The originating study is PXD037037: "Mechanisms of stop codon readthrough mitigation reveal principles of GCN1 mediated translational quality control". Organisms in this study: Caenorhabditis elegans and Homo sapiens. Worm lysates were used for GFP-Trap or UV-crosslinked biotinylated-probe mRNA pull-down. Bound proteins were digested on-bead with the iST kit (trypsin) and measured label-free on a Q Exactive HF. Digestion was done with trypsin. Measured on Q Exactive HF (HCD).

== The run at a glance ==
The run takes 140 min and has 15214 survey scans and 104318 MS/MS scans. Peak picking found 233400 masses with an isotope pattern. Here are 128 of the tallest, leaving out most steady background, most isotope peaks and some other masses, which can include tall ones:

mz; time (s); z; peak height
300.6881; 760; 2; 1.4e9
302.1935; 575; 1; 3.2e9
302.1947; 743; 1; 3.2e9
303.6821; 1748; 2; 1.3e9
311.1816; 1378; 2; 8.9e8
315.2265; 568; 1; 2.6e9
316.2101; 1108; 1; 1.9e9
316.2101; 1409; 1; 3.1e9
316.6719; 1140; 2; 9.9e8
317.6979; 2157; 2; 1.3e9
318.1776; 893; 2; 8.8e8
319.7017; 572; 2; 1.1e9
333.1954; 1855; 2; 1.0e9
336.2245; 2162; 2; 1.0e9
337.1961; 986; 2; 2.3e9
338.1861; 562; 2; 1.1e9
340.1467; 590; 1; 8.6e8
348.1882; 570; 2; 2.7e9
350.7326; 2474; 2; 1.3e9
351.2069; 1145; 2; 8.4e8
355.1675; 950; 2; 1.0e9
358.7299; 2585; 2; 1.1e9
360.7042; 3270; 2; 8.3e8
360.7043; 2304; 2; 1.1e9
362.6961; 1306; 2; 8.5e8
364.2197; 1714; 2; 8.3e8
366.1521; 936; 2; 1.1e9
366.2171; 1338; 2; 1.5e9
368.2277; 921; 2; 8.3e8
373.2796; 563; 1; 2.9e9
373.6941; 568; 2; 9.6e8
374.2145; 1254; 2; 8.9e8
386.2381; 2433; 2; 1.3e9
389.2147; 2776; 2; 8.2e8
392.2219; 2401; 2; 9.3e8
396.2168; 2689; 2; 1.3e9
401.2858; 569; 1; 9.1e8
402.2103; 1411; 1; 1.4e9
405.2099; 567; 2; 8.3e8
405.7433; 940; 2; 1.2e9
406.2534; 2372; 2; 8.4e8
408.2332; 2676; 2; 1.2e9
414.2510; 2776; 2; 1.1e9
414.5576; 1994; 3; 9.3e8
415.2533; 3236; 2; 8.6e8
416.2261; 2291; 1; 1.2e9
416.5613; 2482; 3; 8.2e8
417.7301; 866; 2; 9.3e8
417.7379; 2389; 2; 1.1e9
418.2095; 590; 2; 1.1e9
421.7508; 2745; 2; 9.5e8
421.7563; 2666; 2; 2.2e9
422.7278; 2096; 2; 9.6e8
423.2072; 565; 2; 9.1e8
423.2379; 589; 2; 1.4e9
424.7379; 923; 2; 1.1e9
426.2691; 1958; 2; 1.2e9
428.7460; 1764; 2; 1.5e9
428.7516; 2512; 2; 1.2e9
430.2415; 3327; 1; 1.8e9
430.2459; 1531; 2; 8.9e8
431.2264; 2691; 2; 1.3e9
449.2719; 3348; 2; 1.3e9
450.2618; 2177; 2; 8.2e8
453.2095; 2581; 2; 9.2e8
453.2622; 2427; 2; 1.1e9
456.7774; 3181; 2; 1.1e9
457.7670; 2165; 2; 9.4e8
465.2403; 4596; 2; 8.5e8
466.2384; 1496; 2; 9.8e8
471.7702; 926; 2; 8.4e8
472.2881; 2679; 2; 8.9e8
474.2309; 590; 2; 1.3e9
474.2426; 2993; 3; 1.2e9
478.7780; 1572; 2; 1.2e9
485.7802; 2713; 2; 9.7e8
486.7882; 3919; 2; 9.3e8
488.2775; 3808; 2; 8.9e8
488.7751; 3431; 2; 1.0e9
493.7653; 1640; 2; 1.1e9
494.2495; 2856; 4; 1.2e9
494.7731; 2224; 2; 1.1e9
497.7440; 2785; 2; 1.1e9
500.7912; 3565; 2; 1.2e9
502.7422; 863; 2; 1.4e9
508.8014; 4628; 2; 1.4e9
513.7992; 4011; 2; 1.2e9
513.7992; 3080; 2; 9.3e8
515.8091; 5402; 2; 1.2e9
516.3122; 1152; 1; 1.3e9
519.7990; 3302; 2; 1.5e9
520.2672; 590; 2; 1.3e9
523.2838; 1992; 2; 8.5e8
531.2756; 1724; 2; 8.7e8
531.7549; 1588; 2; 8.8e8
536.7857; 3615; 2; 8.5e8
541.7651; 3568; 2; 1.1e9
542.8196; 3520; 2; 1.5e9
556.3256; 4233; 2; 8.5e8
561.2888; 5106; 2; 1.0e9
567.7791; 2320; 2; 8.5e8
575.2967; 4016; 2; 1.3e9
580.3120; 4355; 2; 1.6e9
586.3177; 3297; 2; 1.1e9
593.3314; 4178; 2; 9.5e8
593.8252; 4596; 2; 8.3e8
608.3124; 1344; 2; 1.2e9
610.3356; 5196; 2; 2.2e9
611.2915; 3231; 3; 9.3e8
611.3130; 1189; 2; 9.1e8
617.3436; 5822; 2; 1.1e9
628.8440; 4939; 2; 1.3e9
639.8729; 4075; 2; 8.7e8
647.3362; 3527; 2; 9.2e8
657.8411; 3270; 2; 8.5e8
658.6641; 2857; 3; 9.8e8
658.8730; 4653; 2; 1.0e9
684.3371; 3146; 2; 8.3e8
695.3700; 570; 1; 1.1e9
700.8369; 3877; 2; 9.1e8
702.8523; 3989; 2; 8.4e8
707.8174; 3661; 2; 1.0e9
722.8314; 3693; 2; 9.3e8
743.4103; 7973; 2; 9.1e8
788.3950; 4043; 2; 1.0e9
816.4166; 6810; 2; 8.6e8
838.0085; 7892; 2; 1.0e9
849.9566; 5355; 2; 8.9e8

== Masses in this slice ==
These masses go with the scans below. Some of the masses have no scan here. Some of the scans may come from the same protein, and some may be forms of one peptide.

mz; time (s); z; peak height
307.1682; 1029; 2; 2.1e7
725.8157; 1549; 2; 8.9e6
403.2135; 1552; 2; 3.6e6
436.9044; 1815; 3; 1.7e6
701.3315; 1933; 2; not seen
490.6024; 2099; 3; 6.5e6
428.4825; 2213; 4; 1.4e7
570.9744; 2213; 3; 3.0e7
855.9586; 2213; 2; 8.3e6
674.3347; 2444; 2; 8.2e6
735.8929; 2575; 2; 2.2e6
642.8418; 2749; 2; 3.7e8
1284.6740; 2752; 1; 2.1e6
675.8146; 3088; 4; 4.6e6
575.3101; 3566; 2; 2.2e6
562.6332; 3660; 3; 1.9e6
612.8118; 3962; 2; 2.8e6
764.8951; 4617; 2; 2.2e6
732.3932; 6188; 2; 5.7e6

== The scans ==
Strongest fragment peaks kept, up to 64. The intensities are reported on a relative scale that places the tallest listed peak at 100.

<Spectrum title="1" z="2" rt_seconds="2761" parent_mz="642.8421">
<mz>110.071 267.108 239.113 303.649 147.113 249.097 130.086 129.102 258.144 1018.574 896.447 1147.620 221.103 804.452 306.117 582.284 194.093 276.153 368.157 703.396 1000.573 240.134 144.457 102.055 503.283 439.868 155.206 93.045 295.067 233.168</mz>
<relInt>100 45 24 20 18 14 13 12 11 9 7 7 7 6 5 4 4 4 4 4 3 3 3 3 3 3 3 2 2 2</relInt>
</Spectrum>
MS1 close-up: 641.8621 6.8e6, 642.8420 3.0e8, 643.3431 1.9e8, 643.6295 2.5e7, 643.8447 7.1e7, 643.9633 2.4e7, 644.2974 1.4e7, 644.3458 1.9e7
Identified fragments: 147.113: y1 +K, 276.153: y2 +E, 503.283: y4 +NL, 703.396: y6 +SL, 804.452: y7 +T, 1018.574: y9 +TL, 1147.620: y10 +E, 267.108: b2 +HE, 368.157: b3 +T, 582.284: b5 +LT, 896.447: b8 +SLN, 129.102: y1-H2O, 130.086: y1-NH3, 258.144: y2-H2O, 1000.573: y9-H2O, 249.097: b2-H2O, 239.113: a2, 102.055: imm E, 110.071: imm H
Interpretation: HETLTSLNLEK, probability 99%

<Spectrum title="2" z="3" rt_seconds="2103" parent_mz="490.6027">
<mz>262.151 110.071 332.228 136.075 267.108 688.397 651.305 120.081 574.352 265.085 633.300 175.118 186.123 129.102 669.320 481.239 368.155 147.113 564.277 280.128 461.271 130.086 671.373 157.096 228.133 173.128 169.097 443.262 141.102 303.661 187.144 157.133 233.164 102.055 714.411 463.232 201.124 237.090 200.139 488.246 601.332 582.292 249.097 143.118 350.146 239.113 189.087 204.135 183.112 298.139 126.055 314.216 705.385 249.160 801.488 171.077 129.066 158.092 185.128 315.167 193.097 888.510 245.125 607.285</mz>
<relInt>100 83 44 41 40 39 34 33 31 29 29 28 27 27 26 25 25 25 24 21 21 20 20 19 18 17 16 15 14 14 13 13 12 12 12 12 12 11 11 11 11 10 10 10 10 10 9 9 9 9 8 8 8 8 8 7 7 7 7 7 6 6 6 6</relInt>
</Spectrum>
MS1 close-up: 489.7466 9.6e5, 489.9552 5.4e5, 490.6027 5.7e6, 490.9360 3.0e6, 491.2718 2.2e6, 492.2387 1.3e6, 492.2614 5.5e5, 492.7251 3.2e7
Against scan 1, this peptide measures about 185.12 Da heavier. Recurring here: scan 1's b2, b3, b5 and y1. Shifted by that mass: that scan's y2 to 461.271 (y3 here), y4 to 688.397 (y5 here), y6 to 888.510 (y7 here).
Identified fragments: 147.113: y1 +K, 332.228: y2 +K(+57.02), 461.271: y3 +E, 574.352: y4 +L, 688.397: y5 +N, 801.488: y6 +L, 888.510: y7 +S, 267.108: b2 +HE, 368.155: b3 +T, 481.239: b4 +L, 582.292: b5 +T, 669.320: b6 +S, 129.102: y1-H2O, 130.086: y1-NH3, 314.216: y2-H2O, 443.262: y3-H2O, 671.373: y5-NH3, 249.097: b2-H2O, 350.146: b3-H2O, 463.232: b4-H2O, 564.277: b5-H2O, 651.305: b6-H2O, 239.113: a2, 171.077: internal TS-H2O, 173.128: internal SL-CO, 183.112: internal SL-H2O, 189.087: internal TS, 200.139: internal LN-CO, 201.124: internal SL, 228.133: internal LN, 315.167: internal EK(+57.02), 102.055: imm E, 110.071: imm H
Interpretation: HETLTSLNLEK(+57.02)K, probability 75% or another sequence or form, probability 25%

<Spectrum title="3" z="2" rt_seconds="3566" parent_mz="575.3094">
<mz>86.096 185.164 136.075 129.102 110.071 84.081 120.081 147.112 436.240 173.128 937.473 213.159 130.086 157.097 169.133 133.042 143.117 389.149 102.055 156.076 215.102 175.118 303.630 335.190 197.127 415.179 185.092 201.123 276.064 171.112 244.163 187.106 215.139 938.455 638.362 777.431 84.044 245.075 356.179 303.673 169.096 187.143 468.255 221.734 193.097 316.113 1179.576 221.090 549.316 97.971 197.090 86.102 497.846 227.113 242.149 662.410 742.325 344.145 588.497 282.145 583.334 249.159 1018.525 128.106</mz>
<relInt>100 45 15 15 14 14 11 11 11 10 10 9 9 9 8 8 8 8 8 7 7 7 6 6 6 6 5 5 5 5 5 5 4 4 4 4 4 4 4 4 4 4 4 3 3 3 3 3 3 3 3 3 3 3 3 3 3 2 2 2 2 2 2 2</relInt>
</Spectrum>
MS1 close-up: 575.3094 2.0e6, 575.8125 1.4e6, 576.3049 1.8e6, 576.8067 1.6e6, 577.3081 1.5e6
Identified fragments: 147.112: y1 +K, 335.190: y3 +ST, 436.240: y4 +T, 549.316: y5 +I, 662.410: y6 +L, 777.431: y7 +D, 937.473: y8 +C(+57.02), 213.159: b2 +LV, 129.102: y1-H2O, 130.086: y1-NH3, 1018.525: y9-H2O, 185.164: a2, 187.143: internal IT-CO, 197.127: internal IT-H2O, 215.139: internal IT, 276.064: internal C(+57.02)D, 389.149: internal C(+57.02)DL, 84.081: imm K-NH3, 86.096: imm L/I, 133.042: imm C(cam)
Interpretation: LVC(+57.02)DLITSTK, probability 99%

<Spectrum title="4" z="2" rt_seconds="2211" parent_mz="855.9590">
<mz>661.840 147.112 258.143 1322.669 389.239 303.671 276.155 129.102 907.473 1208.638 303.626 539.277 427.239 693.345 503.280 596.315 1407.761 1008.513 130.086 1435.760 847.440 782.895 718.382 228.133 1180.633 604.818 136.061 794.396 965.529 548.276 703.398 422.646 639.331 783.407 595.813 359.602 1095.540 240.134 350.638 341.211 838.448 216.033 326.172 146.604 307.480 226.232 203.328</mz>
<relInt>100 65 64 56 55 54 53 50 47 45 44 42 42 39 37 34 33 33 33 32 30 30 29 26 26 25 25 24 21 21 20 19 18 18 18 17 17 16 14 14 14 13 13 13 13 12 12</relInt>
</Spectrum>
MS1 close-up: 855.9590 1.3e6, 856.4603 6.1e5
Against scan 1, this peptide measures about 426.23 Da heavier. Recurring here: scan 1's y1, y2, y4 and y6. Moved by the same mass: that scan's b2 to 693.345 (b6 here), b3 to 794.396 (b7 here), b5 to 1008.513 (b9 here), b8 to 1322.669 (b12 here).
Identified fragments: 147.112: y1 +K, 276.155: y2 +E, 389.239: y3 +L, 503.280: y4 +N, 703.398: y6 +SL, 427.239: b4, 693.345: b6 +HE, 794.396: b7 +T, 907.473: b8 +L, 1008.513: b9 +T, 1095.540: b10 +S, 548.276: b10²⁺, 1208.638: b11 +L, 604.818: b11²⁺, 1322.669: b12 +N, 661.840: b12²⁺, 1435.760: b13 +L, 718.382: b13²⁺, 782.895: b14²⁺ +E, 129.102: y1-H2O, 130.086: y1-NH3, 258.143: y2-H2O, 539.277: b10-H2O²⁺, 595.813: b11-H2O²⁺, 596.315: b11-NH3²⁺, 1180.633: a11, 1407.761: a13, 847.440: parent-NH3²⁺, 228.133: internal LN
Interpretation: AAQRHETLTSLNLEK, probability 99%

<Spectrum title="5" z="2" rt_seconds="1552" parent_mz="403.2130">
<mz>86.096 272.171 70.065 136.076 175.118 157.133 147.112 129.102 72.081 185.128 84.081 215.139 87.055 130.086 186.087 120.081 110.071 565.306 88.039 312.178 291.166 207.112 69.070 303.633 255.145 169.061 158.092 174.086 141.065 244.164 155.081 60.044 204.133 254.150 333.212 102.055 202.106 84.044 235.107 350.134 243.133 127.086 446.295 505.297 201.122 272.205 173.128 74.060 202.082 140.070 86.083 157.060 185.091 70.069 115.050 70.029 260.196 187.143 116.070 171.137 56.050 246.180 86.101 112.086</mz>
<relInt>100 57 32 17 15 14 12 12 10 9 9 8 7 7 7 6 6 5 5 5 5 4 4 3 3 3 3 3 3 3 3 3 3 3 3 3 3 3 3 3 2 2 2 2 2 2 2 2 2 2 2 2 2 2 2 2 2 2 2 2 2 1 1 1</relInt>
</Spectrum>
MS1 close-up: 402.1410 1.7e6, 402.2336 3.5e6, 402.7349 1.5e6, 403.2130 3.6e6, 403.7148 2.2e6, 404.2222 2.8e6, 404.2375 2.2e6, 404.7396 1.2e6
Identified fragments: 175.118: y1 +R, 272.171: y2 +P, 185.128: b2 +IA, 158.092: y1-NH3, 255.145: y2-NH3, 157.133: a2, 207.112: internal AY-CO, 235.107: internal AY, 350.134: internal YAD, 70.065: imm P, 86.096: imm L/I, 88.039: imm D, 112.086: imm R-NH3, 136.076: imm Y
Interpretation: IAYADPR, probability 65% or another sequence or form, probability 35%

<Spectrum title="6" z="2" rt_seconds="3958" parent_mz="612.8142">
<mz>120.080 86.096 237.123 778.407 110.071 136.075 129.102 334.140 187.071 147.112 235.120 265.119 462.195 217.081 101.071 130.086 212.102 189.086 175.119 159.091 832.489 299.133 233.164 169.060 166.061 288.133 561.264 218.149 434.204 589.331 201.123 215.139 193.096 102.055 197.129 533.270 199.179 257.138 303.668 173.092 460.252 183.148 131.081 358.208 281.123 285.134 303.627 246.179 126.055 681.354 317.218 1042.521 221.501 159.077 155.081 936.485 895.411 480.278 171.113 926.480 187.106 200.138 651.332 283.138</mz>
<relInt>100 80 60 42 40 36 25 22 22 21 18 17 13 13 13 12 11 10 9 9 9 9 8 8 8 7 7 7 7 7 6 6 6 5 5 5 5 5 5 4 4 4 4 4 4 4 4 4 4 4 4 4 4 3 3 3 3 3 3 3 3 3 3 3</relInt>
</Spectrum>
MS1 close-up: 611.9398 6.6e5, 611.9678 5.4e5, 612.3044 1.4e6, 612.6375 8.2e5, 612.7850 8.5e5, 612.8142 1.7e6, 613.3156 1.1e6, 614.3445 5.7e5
Identified fragments: 147.112: y1 +K, 218.149: y2 +A, 317.218: y3 +V, 480.278: y4 +Y, 681.354: y6 +SN, 778.407: y7 +P, 187.071: b2 +EG, 334.140: b3 +F, 129.102: y1-H2O, 130.086: y1-NH3, 200.138: y2-H2O, 201.123: y2-NH3, 169.060: b2-H2O, 102.055: a1, 159.077: a2, 171.113: internal VA, 281.123: internal PSN-H2O, 299.133: internal PSN, 462.195: internal PSNY, 561.264: internal PSNYV, 86.096: imm L/I, 120.080: imm F, 136.075: imm Y
Interpretation: EGFIPSNYVAK, probability 99%

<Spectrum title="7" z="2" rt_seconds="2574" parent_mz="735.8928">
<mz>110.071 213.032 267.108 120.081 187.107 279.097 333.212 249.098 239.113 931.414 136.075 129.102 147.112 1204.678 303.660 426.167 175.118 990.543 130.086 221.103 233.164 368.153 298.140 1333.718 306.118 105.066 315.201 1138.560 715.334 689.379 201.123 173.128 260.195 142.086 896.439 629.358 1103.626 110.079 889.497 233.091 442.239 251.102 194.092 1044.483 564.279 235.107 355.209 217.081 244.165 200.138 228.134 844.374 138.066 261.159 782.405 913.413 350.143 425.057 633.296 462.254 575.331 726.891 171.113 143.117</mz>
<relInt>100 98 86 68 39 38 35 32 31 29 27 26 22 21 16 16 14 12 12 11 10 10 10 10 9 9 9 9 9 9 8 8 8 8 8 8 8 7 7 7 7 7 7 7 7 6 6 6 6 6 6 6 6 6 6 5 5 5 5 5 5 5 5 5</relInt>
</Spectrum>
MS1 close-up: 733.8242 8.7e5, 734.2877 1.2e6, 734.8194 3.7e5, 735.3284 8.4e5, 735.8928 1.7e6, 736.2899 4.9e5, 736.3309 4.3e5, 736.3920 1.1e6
Relative to scan 1, the neutral mass is about 186.10 Da heavier. Shared peaks include that scan's b2, b3, b8 and y1. Moved by the same mass: scan 1's y2 to 462.254 (y3 here), y4 to 689.379 (y5 here), y6 to 889.497 (y7 here), y7 to 990.543 (y8 here), y9 to 1204.678 (y10 here).
Identified fragments: 147.112: y1 +K, 333.212: y2 +K(+58.01), 462.254: y3 +E, 575.331: y4 +L, 689.379: y5 +N, 889.497: y7 +SL, 990.543: y8 +T, 1103.626: y9 +L, 1204.678: y10 +T, 1333.718: y11 +E, 267.108: b2 +HE, 368.153: b3 +T, 782.405: b7, 896.439: b8 +N, 1138.560: b10 +LE, 129.102: y1-H2O, 130.086: y1-NH3, 315.201: y2-H2O, 249.098: b2-H2O, 350.143: b3-H2O, 564.279: b5-H2O, 239.113: a2, 726.891: parent-H2O²⁺, 173.128: internal SL-CO, 200.138: internal LN-CO, 201.123: internal SL, 228.134: internal LN, 110.071: imm H
Interpretation: HETLTSLNLEK(+58.01)K, probability 75% or another sequence or form, probability 25%

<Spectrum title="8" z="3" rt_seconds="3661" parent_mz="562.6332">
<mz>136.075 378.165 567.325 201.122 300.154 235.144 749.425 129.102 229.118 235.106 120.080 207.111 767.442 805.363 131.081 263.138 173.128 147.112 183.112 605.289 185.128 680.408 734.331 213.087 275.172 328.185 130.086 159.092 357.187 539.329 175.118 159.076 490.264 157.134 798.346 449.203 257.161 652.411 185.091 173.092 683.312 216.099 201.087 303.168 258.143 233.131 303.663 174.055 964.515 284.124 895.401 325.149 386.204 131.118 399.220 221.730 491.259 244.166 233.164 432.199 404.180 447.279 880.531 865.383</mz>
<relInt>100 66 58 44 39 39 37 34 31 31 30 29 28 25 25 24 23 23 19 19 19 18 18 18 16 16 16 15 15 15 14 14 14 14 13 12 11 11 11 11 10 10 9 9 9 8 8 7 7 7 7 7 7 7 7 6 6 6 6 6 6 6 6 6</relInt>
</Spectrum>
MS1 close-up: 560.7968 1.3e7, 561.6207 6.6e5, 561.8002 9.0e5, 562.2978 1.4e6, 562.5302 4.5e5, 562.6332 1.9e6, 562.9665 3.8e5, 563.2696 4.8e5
Identified fragments: 147.112: y1 +K, 275.172: y2 +Q, 490.264: y4 +SQ, 605.289: y5 +D, 734.331: y6 +E, 805.363: y7 +A, 357.187: b3 +REA, 567.325: b5 +PL, 680.408: b6 +L, 767.442: b7 +S, 880.531: b8 +L, 129.102: y1-H2O, 130.086: y1-NH3, 257.161: y2-H2O, 258.143: y2-NH3, 386.204: y3-NH3, 749.425: b7-H2O, 539.329: a5, 652.411: a6
Interpretation: REAPLLSLAEDSQQK as its M+1 isotope, probability 99%

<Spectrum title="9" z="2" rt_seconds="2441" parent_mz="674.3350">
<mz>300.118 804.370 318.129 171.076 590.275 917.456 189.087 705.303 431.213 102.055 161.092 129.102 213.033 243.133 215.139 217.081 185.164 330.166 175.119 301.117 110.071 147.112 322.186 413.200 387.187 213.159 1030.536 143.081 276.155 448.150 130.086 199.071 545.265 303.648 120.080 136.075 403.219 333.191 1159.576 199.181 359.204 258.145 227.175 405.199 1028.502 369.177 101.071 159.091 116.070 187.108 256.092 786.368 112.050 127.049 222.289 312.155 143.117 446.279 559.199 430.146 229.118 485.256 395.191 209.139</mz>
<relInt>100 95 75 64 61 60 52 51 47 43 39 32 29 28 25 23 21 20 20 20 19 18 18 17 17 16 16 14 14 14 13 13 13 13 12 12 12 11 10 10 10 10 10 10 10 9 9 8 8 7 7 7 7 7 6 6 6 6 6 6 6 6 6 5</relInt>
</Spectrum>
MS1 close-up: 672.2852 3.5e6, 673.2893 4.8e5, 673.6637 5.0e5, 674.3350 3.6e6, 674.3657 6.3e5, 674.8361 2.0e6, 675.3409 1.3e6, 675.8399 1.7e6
Identified fragments: 147.112: y1 +K, 276.155: y2 +E, 405.199: y3 +E, 590.275: y5 +GQ, 705.303: y6 +D, 804.370: y7 +V, 917.456: y8 +I, 1030.536: y9 +L, 1159.576: y10 +E, 189.087: b2 +TS, 318.129: b3 +E, 431.213: b4 +L, 129.102: y1-H2O, 130.086: y1-NH3, 258.145: y2-H2O, 387.187: y3-H2O, 786.368: y7-H2O, 171.076: b2-H2O, 300.118: b3-H2O, 413.200: b4-H2O, 161.092: a2, 403.219: a4, 185.164: internal IV-CO, 199.071: internal SE-H2O, 199.181: internal LI-CO, 213.159: internal IV, 215.139: internal EL-CO, 217.081: internal SE, 227.175: internal LI, 243.133: internal EL, 312.155: internal SEL-H2O, 330.166: internal SEL, 101.071: imm Q, 102.055: imm E
Interpretation: TSELIVDGQEEK, probability 99%

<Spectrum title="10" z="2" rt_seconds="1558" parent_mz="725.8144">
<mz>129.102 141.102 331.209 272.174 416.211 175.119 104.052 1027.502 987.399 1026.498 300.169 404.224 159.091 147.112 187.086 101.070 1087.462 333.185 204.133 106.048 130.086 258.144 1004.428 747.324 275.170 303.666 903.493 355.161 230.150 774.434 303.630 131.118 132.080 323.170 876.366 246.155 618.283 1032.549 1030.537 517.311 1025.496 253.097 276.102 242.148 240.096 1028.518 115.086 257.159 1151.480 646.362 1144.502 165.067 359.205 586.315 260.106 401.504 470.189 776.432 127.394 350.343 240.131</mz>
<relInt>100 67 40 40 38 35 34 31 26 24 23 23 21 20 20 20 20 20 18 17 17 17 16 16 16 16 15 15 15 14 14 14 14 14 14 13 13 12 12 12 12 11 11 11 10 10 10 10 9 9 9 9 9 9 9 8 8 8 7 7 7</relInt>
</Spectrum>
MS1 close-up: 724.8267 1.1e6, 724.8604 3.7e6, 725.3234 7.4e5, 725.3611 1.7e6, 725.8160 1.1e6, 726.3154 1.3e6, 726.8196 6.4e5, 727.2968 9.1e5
Identified fragments: 147.112: y1 +K, 275.170: y2 +Q, 618.283: y5 +NND, 747.324: y6 +E, 876.366: y7 +E, 1004.428: y8 +Q, 300.169: b2 +LW, 129.102: y1-H2O, 130.086: y1-NH3, 257.159: y2-H2O, 258.144: y2-NH3, 987.399: y8-NH3, 1087.462: y9-CH4SO, 272.174: a2, 101.070: imm Q, 104.052: imm M, 159.091: imm W
Interpretation: LWM(+15.99)QEENNDQK, probability 99%

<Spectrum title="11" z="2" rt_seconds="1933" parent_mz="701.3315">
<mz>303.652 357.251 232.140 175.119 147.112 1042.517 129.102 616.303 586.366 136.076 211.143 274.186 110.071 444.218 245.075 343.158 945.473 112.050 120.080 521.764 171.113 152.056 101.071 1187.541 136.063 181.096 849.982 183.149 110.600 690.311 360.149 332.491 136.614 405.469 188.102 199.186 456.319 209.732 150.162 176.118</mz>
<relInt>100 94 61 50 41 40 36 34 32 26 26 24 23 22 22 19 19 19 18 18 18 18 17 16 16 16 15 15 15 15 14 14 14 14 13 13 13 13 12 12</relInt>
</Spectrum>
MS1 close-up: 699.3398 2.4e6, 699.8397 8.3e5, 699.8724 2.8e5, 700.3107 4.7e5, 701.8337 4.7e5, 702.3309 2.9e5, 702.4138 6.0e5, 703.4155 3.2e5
Identified fragments: 175.119: y1 +R, 232.140: y2 +G, 444.218: y4 +PN(+0.98), 616.303: y6 +TA, 945.473: y9 +TLD, 1042.517: y10 +P, 521.764: y10²⁺, 360.149: b4, 101.071: a1, 188.102: a2
Interpretation: QSGSPTLDTAPN(+0.98)GR, probability 80% or another sequence or form, probability 20%

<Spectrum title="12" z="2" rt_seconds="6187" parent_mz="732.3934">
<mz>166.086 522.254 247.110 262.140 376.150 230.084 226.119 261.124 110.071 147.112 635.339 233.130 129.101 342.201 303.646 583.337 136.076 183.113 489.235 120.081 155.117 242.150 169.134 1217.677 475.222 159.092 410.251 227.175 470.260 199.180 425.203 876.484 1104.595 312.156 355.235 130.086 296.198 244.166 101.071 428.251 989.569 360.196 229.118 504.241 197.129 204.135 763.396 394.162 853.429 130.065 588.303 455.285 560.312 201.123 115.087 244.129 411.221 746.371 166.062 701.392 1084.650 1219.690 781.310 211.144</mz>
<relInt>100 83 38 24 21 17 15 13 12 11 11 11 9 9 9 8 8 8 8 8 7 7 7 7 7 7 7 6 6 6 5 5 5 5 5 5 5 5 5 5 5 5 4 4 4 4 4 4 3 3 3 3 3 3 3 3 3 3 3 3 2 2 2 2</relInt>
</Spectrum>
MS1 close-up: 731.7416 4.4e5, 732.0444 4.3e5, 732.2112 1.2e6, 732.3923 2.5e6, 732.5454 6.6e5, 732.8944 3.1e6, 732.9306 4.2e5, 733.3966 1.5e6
Identified fragments: 147.112: y1 +K, 262.140: y2 +D, 425.203: y3 +Y, 522.254: y4 +P, 635.339: y5 +I, 763.396: y6 +Q, 876.484: y7 +L, 989.569: y8 +L, 1104.595: y9 +D, 1217.677: y10 +L, 247.110: b2 +VM(+15.99), 360.196: b3 +L, 475.222: b4 +D, 588.303: b5 +L, 701.392: b6 +L, 129.101: y1-H2O, 130.086: y1-NH3, 244.129: y2-H2O, 504.241: y4-H2O, 746.371: y6-NH3, 183.113: b2-CH4SO, 296.198: b3-CH4SO, 411.221: b4-CH4SO, 560.312: a5, 342.201: internal LDL, 355.235: internal LLQ, 376.150: internal M(+15.99)LD, 455.285: internal LDLL, 470.260: internal DLLQ, 489.235: internal M(+15.99)LDL, 101.071: imm Q, 136.076: imm Y
Interpretation: VM(+15.99)LDLLQIPYDK, probability 99%

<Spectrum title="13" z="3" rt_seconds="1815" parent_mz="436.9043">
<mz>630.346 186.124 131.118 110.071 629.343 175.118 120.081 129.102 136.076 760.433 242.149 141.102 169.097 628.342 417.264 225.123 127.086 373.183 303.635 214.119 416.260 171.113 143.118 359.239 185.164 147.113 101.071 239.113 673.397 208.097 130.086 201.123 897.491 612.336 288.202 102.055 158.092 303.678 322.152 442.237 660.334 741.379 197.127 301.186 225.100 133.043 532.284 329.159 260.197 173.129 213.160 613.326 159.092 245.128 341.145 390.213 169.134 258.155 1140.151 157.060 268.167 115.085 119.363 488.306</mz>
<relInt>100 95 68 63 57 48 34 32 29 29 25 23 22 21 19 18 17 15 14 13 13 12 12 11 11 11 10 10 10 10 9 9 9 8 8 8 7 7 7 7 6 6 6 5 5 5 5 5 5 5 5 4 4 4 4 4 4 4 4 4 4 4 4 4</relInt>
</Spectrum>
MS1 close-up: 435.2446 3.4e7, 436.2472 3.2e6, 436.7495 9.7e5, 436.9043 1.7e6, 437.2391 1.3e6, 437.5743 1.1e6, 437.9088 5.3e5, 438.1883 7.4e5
Identified fragments: 175.118: y1 +R, 288.202: y2 +I, 359.239: y3 +A, 673.397: y6 +SNL, 760.433: y7 +S, 897.491: y8 +H, 214.119: b2 +NV, 158.092: y1-NH3, 186.124: a2, 110.071: imm H
Interpretation: NVPTHSSNLAIR, probability 99%

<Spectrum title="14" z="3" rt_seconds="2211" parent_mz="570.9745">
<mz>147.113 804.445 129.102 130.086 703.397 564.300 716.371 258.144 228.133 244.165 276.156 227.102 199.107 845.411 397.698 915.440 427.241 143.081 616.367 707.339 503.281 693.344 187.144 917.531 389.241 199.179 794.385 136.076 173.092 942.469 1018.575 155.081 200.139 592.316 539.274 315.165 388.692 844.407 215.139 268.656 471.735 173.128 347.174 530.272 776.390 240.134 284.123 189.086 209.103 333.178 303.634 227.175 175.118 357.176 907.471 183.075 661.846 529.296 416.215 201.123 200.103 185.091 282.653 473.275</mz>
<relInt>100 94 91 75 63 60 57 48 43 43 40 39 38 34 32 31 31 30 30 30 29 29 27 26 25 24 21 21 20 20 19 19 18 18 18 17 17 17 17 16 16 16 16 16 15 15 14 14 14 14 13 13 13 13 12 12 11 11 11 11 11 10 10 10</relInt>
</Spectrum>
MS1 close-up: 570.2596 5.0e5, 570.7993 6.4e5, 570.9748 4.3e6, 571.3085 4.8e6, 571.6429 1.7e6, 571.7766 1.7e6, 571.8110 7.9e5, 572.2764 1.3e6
Same neutral mass as scan 4, at another charge and at about the same time. Recurring here: scan 4's b7, b8, b12²⁺, y1, y2, y3, y4 and y6.
Identified fragments: 147.113: y1 +K, 276.156: y2 +E, 389.241: y3 +L, 503.281: y4 +N, 616.367: y5 +L, 703.397: y6 +S, 804.445: y7 +T, 917.531: y8 +L, 1018.575: y9 +T, 143.081: b2 +AA, 427.241: b4 +QR, 564.300: b5 +H, 282.653: b5²⁺, 693.344: b6 +E, 347.174: b6²⁺, 794.385: b7 +T, 397.698: b7²⁺, 907.471: b8 +L, 661.846: b12²⁺, 129.102: y1-H2O, 130.086: y1-NH3, 258.144: y2-H2O, 776.390: b7-H2O, 388.692: b7-H2O²⁺, 539.274: b10-H2O²⁺, 173.128: internal SL-CO, 187.144: internal TL-CO, 189.086: internal TS, 200.103: internal AQ, 200.139: internal LN-CO, 201.123: internal SL, 215.139: internal TL, 228.133: internal LN, 315.165: internal SLN, 357.176: internal NLE, 416.215: internal TSLN
Interpretation: AAQRHETLTSLNLEK, probability 99%
Probable second peptide in the scan: EAPEGWQTPK/2 at m/z 571.78, with 244.165: y2, 473.275: y4, 716.371: y6, 845.411: y7, 942.469: y8

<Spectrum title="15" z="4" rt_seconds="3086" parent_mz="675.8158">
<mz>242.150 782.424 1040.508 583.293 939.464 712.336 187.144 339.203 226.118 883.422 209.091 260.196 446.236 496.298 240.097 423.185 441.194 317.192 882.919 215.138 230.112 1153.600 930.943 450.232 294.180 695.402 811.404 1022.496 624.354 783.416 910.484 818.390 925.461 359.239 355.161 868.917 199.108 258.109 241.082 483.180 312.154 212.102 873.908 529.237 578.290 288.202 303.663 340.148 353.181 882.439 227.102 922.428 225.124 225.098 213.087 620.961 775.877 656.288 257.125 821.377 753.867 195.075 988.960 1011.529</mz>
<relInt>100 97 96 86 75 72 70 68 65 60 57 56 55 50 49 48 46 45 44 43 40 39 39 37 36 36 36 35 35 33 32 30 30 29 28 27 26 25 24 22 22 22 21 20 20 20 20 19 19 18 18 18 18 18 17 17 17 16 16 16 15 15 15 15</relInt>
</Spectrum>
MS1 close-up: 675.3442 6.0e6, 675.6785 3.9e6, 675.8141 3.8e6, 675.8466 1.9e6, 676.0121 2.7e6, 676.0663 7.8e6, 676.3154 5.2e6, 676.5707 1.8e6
Identified fragments: 317.192: y3 +AAR, 446.236: y4 +E, 583.293: y5 +H, 712.336: y6 +E, 811.404: y7 +V, 882.439: y8 +A, 939.464: y9 +G, 1040.508: y10 +T, 1153.600: y11 +L, 753.867: y14²⁺ +ESH, 818.390: y15²⁺ +E, 930.943: y17²⁺ +PQ, 620.961: y17³⁺, 227.102: b2 +EP, 922.428: y9-NH3, 1022.496: y10-H2O, 873.908: y16-NH3²⁺, 209.091: b2-H2O, 450.232: b4-H2O, 578.290: b5-H2O, 199.108: a2, 212.102: internal TGA-H2O, 230.112: internal TGA, 339.203: internal PLQ, 355.161: internal PQE, 483.180: internal EESH
Interpretation: EPLQQEDPQEESHLTGAVEHEAAR, probability 99%

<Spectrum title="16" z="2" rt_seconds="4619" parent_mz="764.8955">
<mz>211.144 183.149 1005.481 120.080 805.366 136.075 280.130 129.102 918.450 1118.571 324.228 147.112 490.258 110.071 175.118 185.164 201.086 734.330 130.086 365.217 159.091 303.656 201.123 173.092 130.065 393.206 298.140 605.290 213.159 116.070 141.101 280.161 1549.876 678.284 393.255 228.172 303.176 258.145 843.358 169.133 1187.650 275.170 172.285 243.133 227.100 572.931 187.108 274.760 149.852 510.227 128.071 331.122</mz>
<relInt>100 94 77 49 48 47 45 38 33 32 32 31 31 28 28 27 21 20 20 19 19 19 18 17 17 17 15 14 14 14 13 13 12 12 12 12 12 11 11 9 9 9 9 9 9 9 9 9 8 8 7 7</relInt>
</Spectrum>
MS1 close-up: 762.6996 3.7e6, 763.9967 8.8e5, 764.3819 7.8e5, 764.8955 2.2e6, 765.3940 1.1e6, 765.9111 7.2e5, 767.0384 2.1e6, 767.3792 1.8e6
Identified fragments: 147.112: y1 +K, 275.170: y2 +Q, 490.258: y4 +SQ, 605.290: y5 +D, 734.330: y6 +E, 805.366: y7 +A, 918.450: y8 +L, 1005.481: y9 +S, 1118.571: y10 +L, 201.086: b2 +EA, 298.140: b3 +P, 129.102: y1-H2O, 130.086: y1-NH3, 258.145: y2-NH3, 280.130: b3-H2O, 173.092: a2, 324.228: internal PLL, 331.122: internal DSQ
Interpretation: EAPLLSLAEDSQQK, probability 99%

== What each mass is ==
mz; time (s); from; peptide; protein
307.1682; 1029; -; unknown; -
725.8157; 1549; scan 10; LWM(+15.99)QEENNDQK; KIAA0753
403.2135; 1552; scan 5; IAYADPR (uncertain); KIAA0753, if the peptide is right
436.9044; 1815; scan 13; NVPTHSSNLAIR; KIAA0753
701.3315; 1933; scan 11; QSGSPTLDTAPN(+0.98)GR (uncertain); SLC6A15, if the peptide is right
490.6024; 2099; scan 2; HETLTSLNLEK(+57.02)K (uncertain); FAM162A, if the peptide is right
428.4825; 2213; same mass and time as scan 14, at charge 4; AAQRHETLTSLNLEK; FAM162A
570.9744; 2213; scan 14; AAQRHETLTSLNLEK; FAM162A
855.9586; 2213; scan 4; AAQRHETLTSLNLEK; FAM162A
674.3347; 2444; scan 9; TSELIVDGQEEK; SLC6A15
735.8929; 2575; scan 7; HETLTSLNLEK(+58.01)K (uncertain); FAM162A, if the peptide is right
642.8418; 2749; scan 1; HETLTSLNLEK; FAM162A
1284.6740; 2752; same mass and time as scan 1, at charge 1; HETLTSLNLEK; FAM162A
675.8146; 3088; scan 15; EPLQQEDPQEESHLTGAVEHEAAR; KIAA0753
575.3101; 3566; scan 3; LVC(+57.02)DLITSTK; ITPR3
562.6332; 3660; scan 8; REAPLLSLAEDSQQK as its M+1 isotope; KIAA0753
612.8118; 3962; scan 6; EGFIPSNYVAK; LYN
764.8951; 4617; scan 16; EAPLLSLAEDSQQK; KIAA0753
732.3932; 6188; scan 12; VM(+15.99)LDLLQIPYDK; ITPR3

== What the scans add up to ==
- Scans 1, 4 and 14: 2 peptides of Protein FAM162A (FAM162A, Q96A26, Homo sapiens). These scans cover residues 125-139 of its 154 residues. Scans 2 and 7 may belong here too.
- Scans 3 and 12: 2 peptides of Inositol 1,4,5-trisphosphate-gated calcium channel ITPR3 (ITPR3, Q14573, Homo sapiens). These scans cover residues 1205-1216 and 1736-1745 of its 2671 residues.
- Scans 8, 10, 13, 15 and 16: 5 peptides of Protein moonraker (KIAA0753, Q2KHM9, Homo sapiens). These scans cover residues 39-50, 587-610, 806-816 and 869-883 of its 967 residues. Scan 5 may belong here too.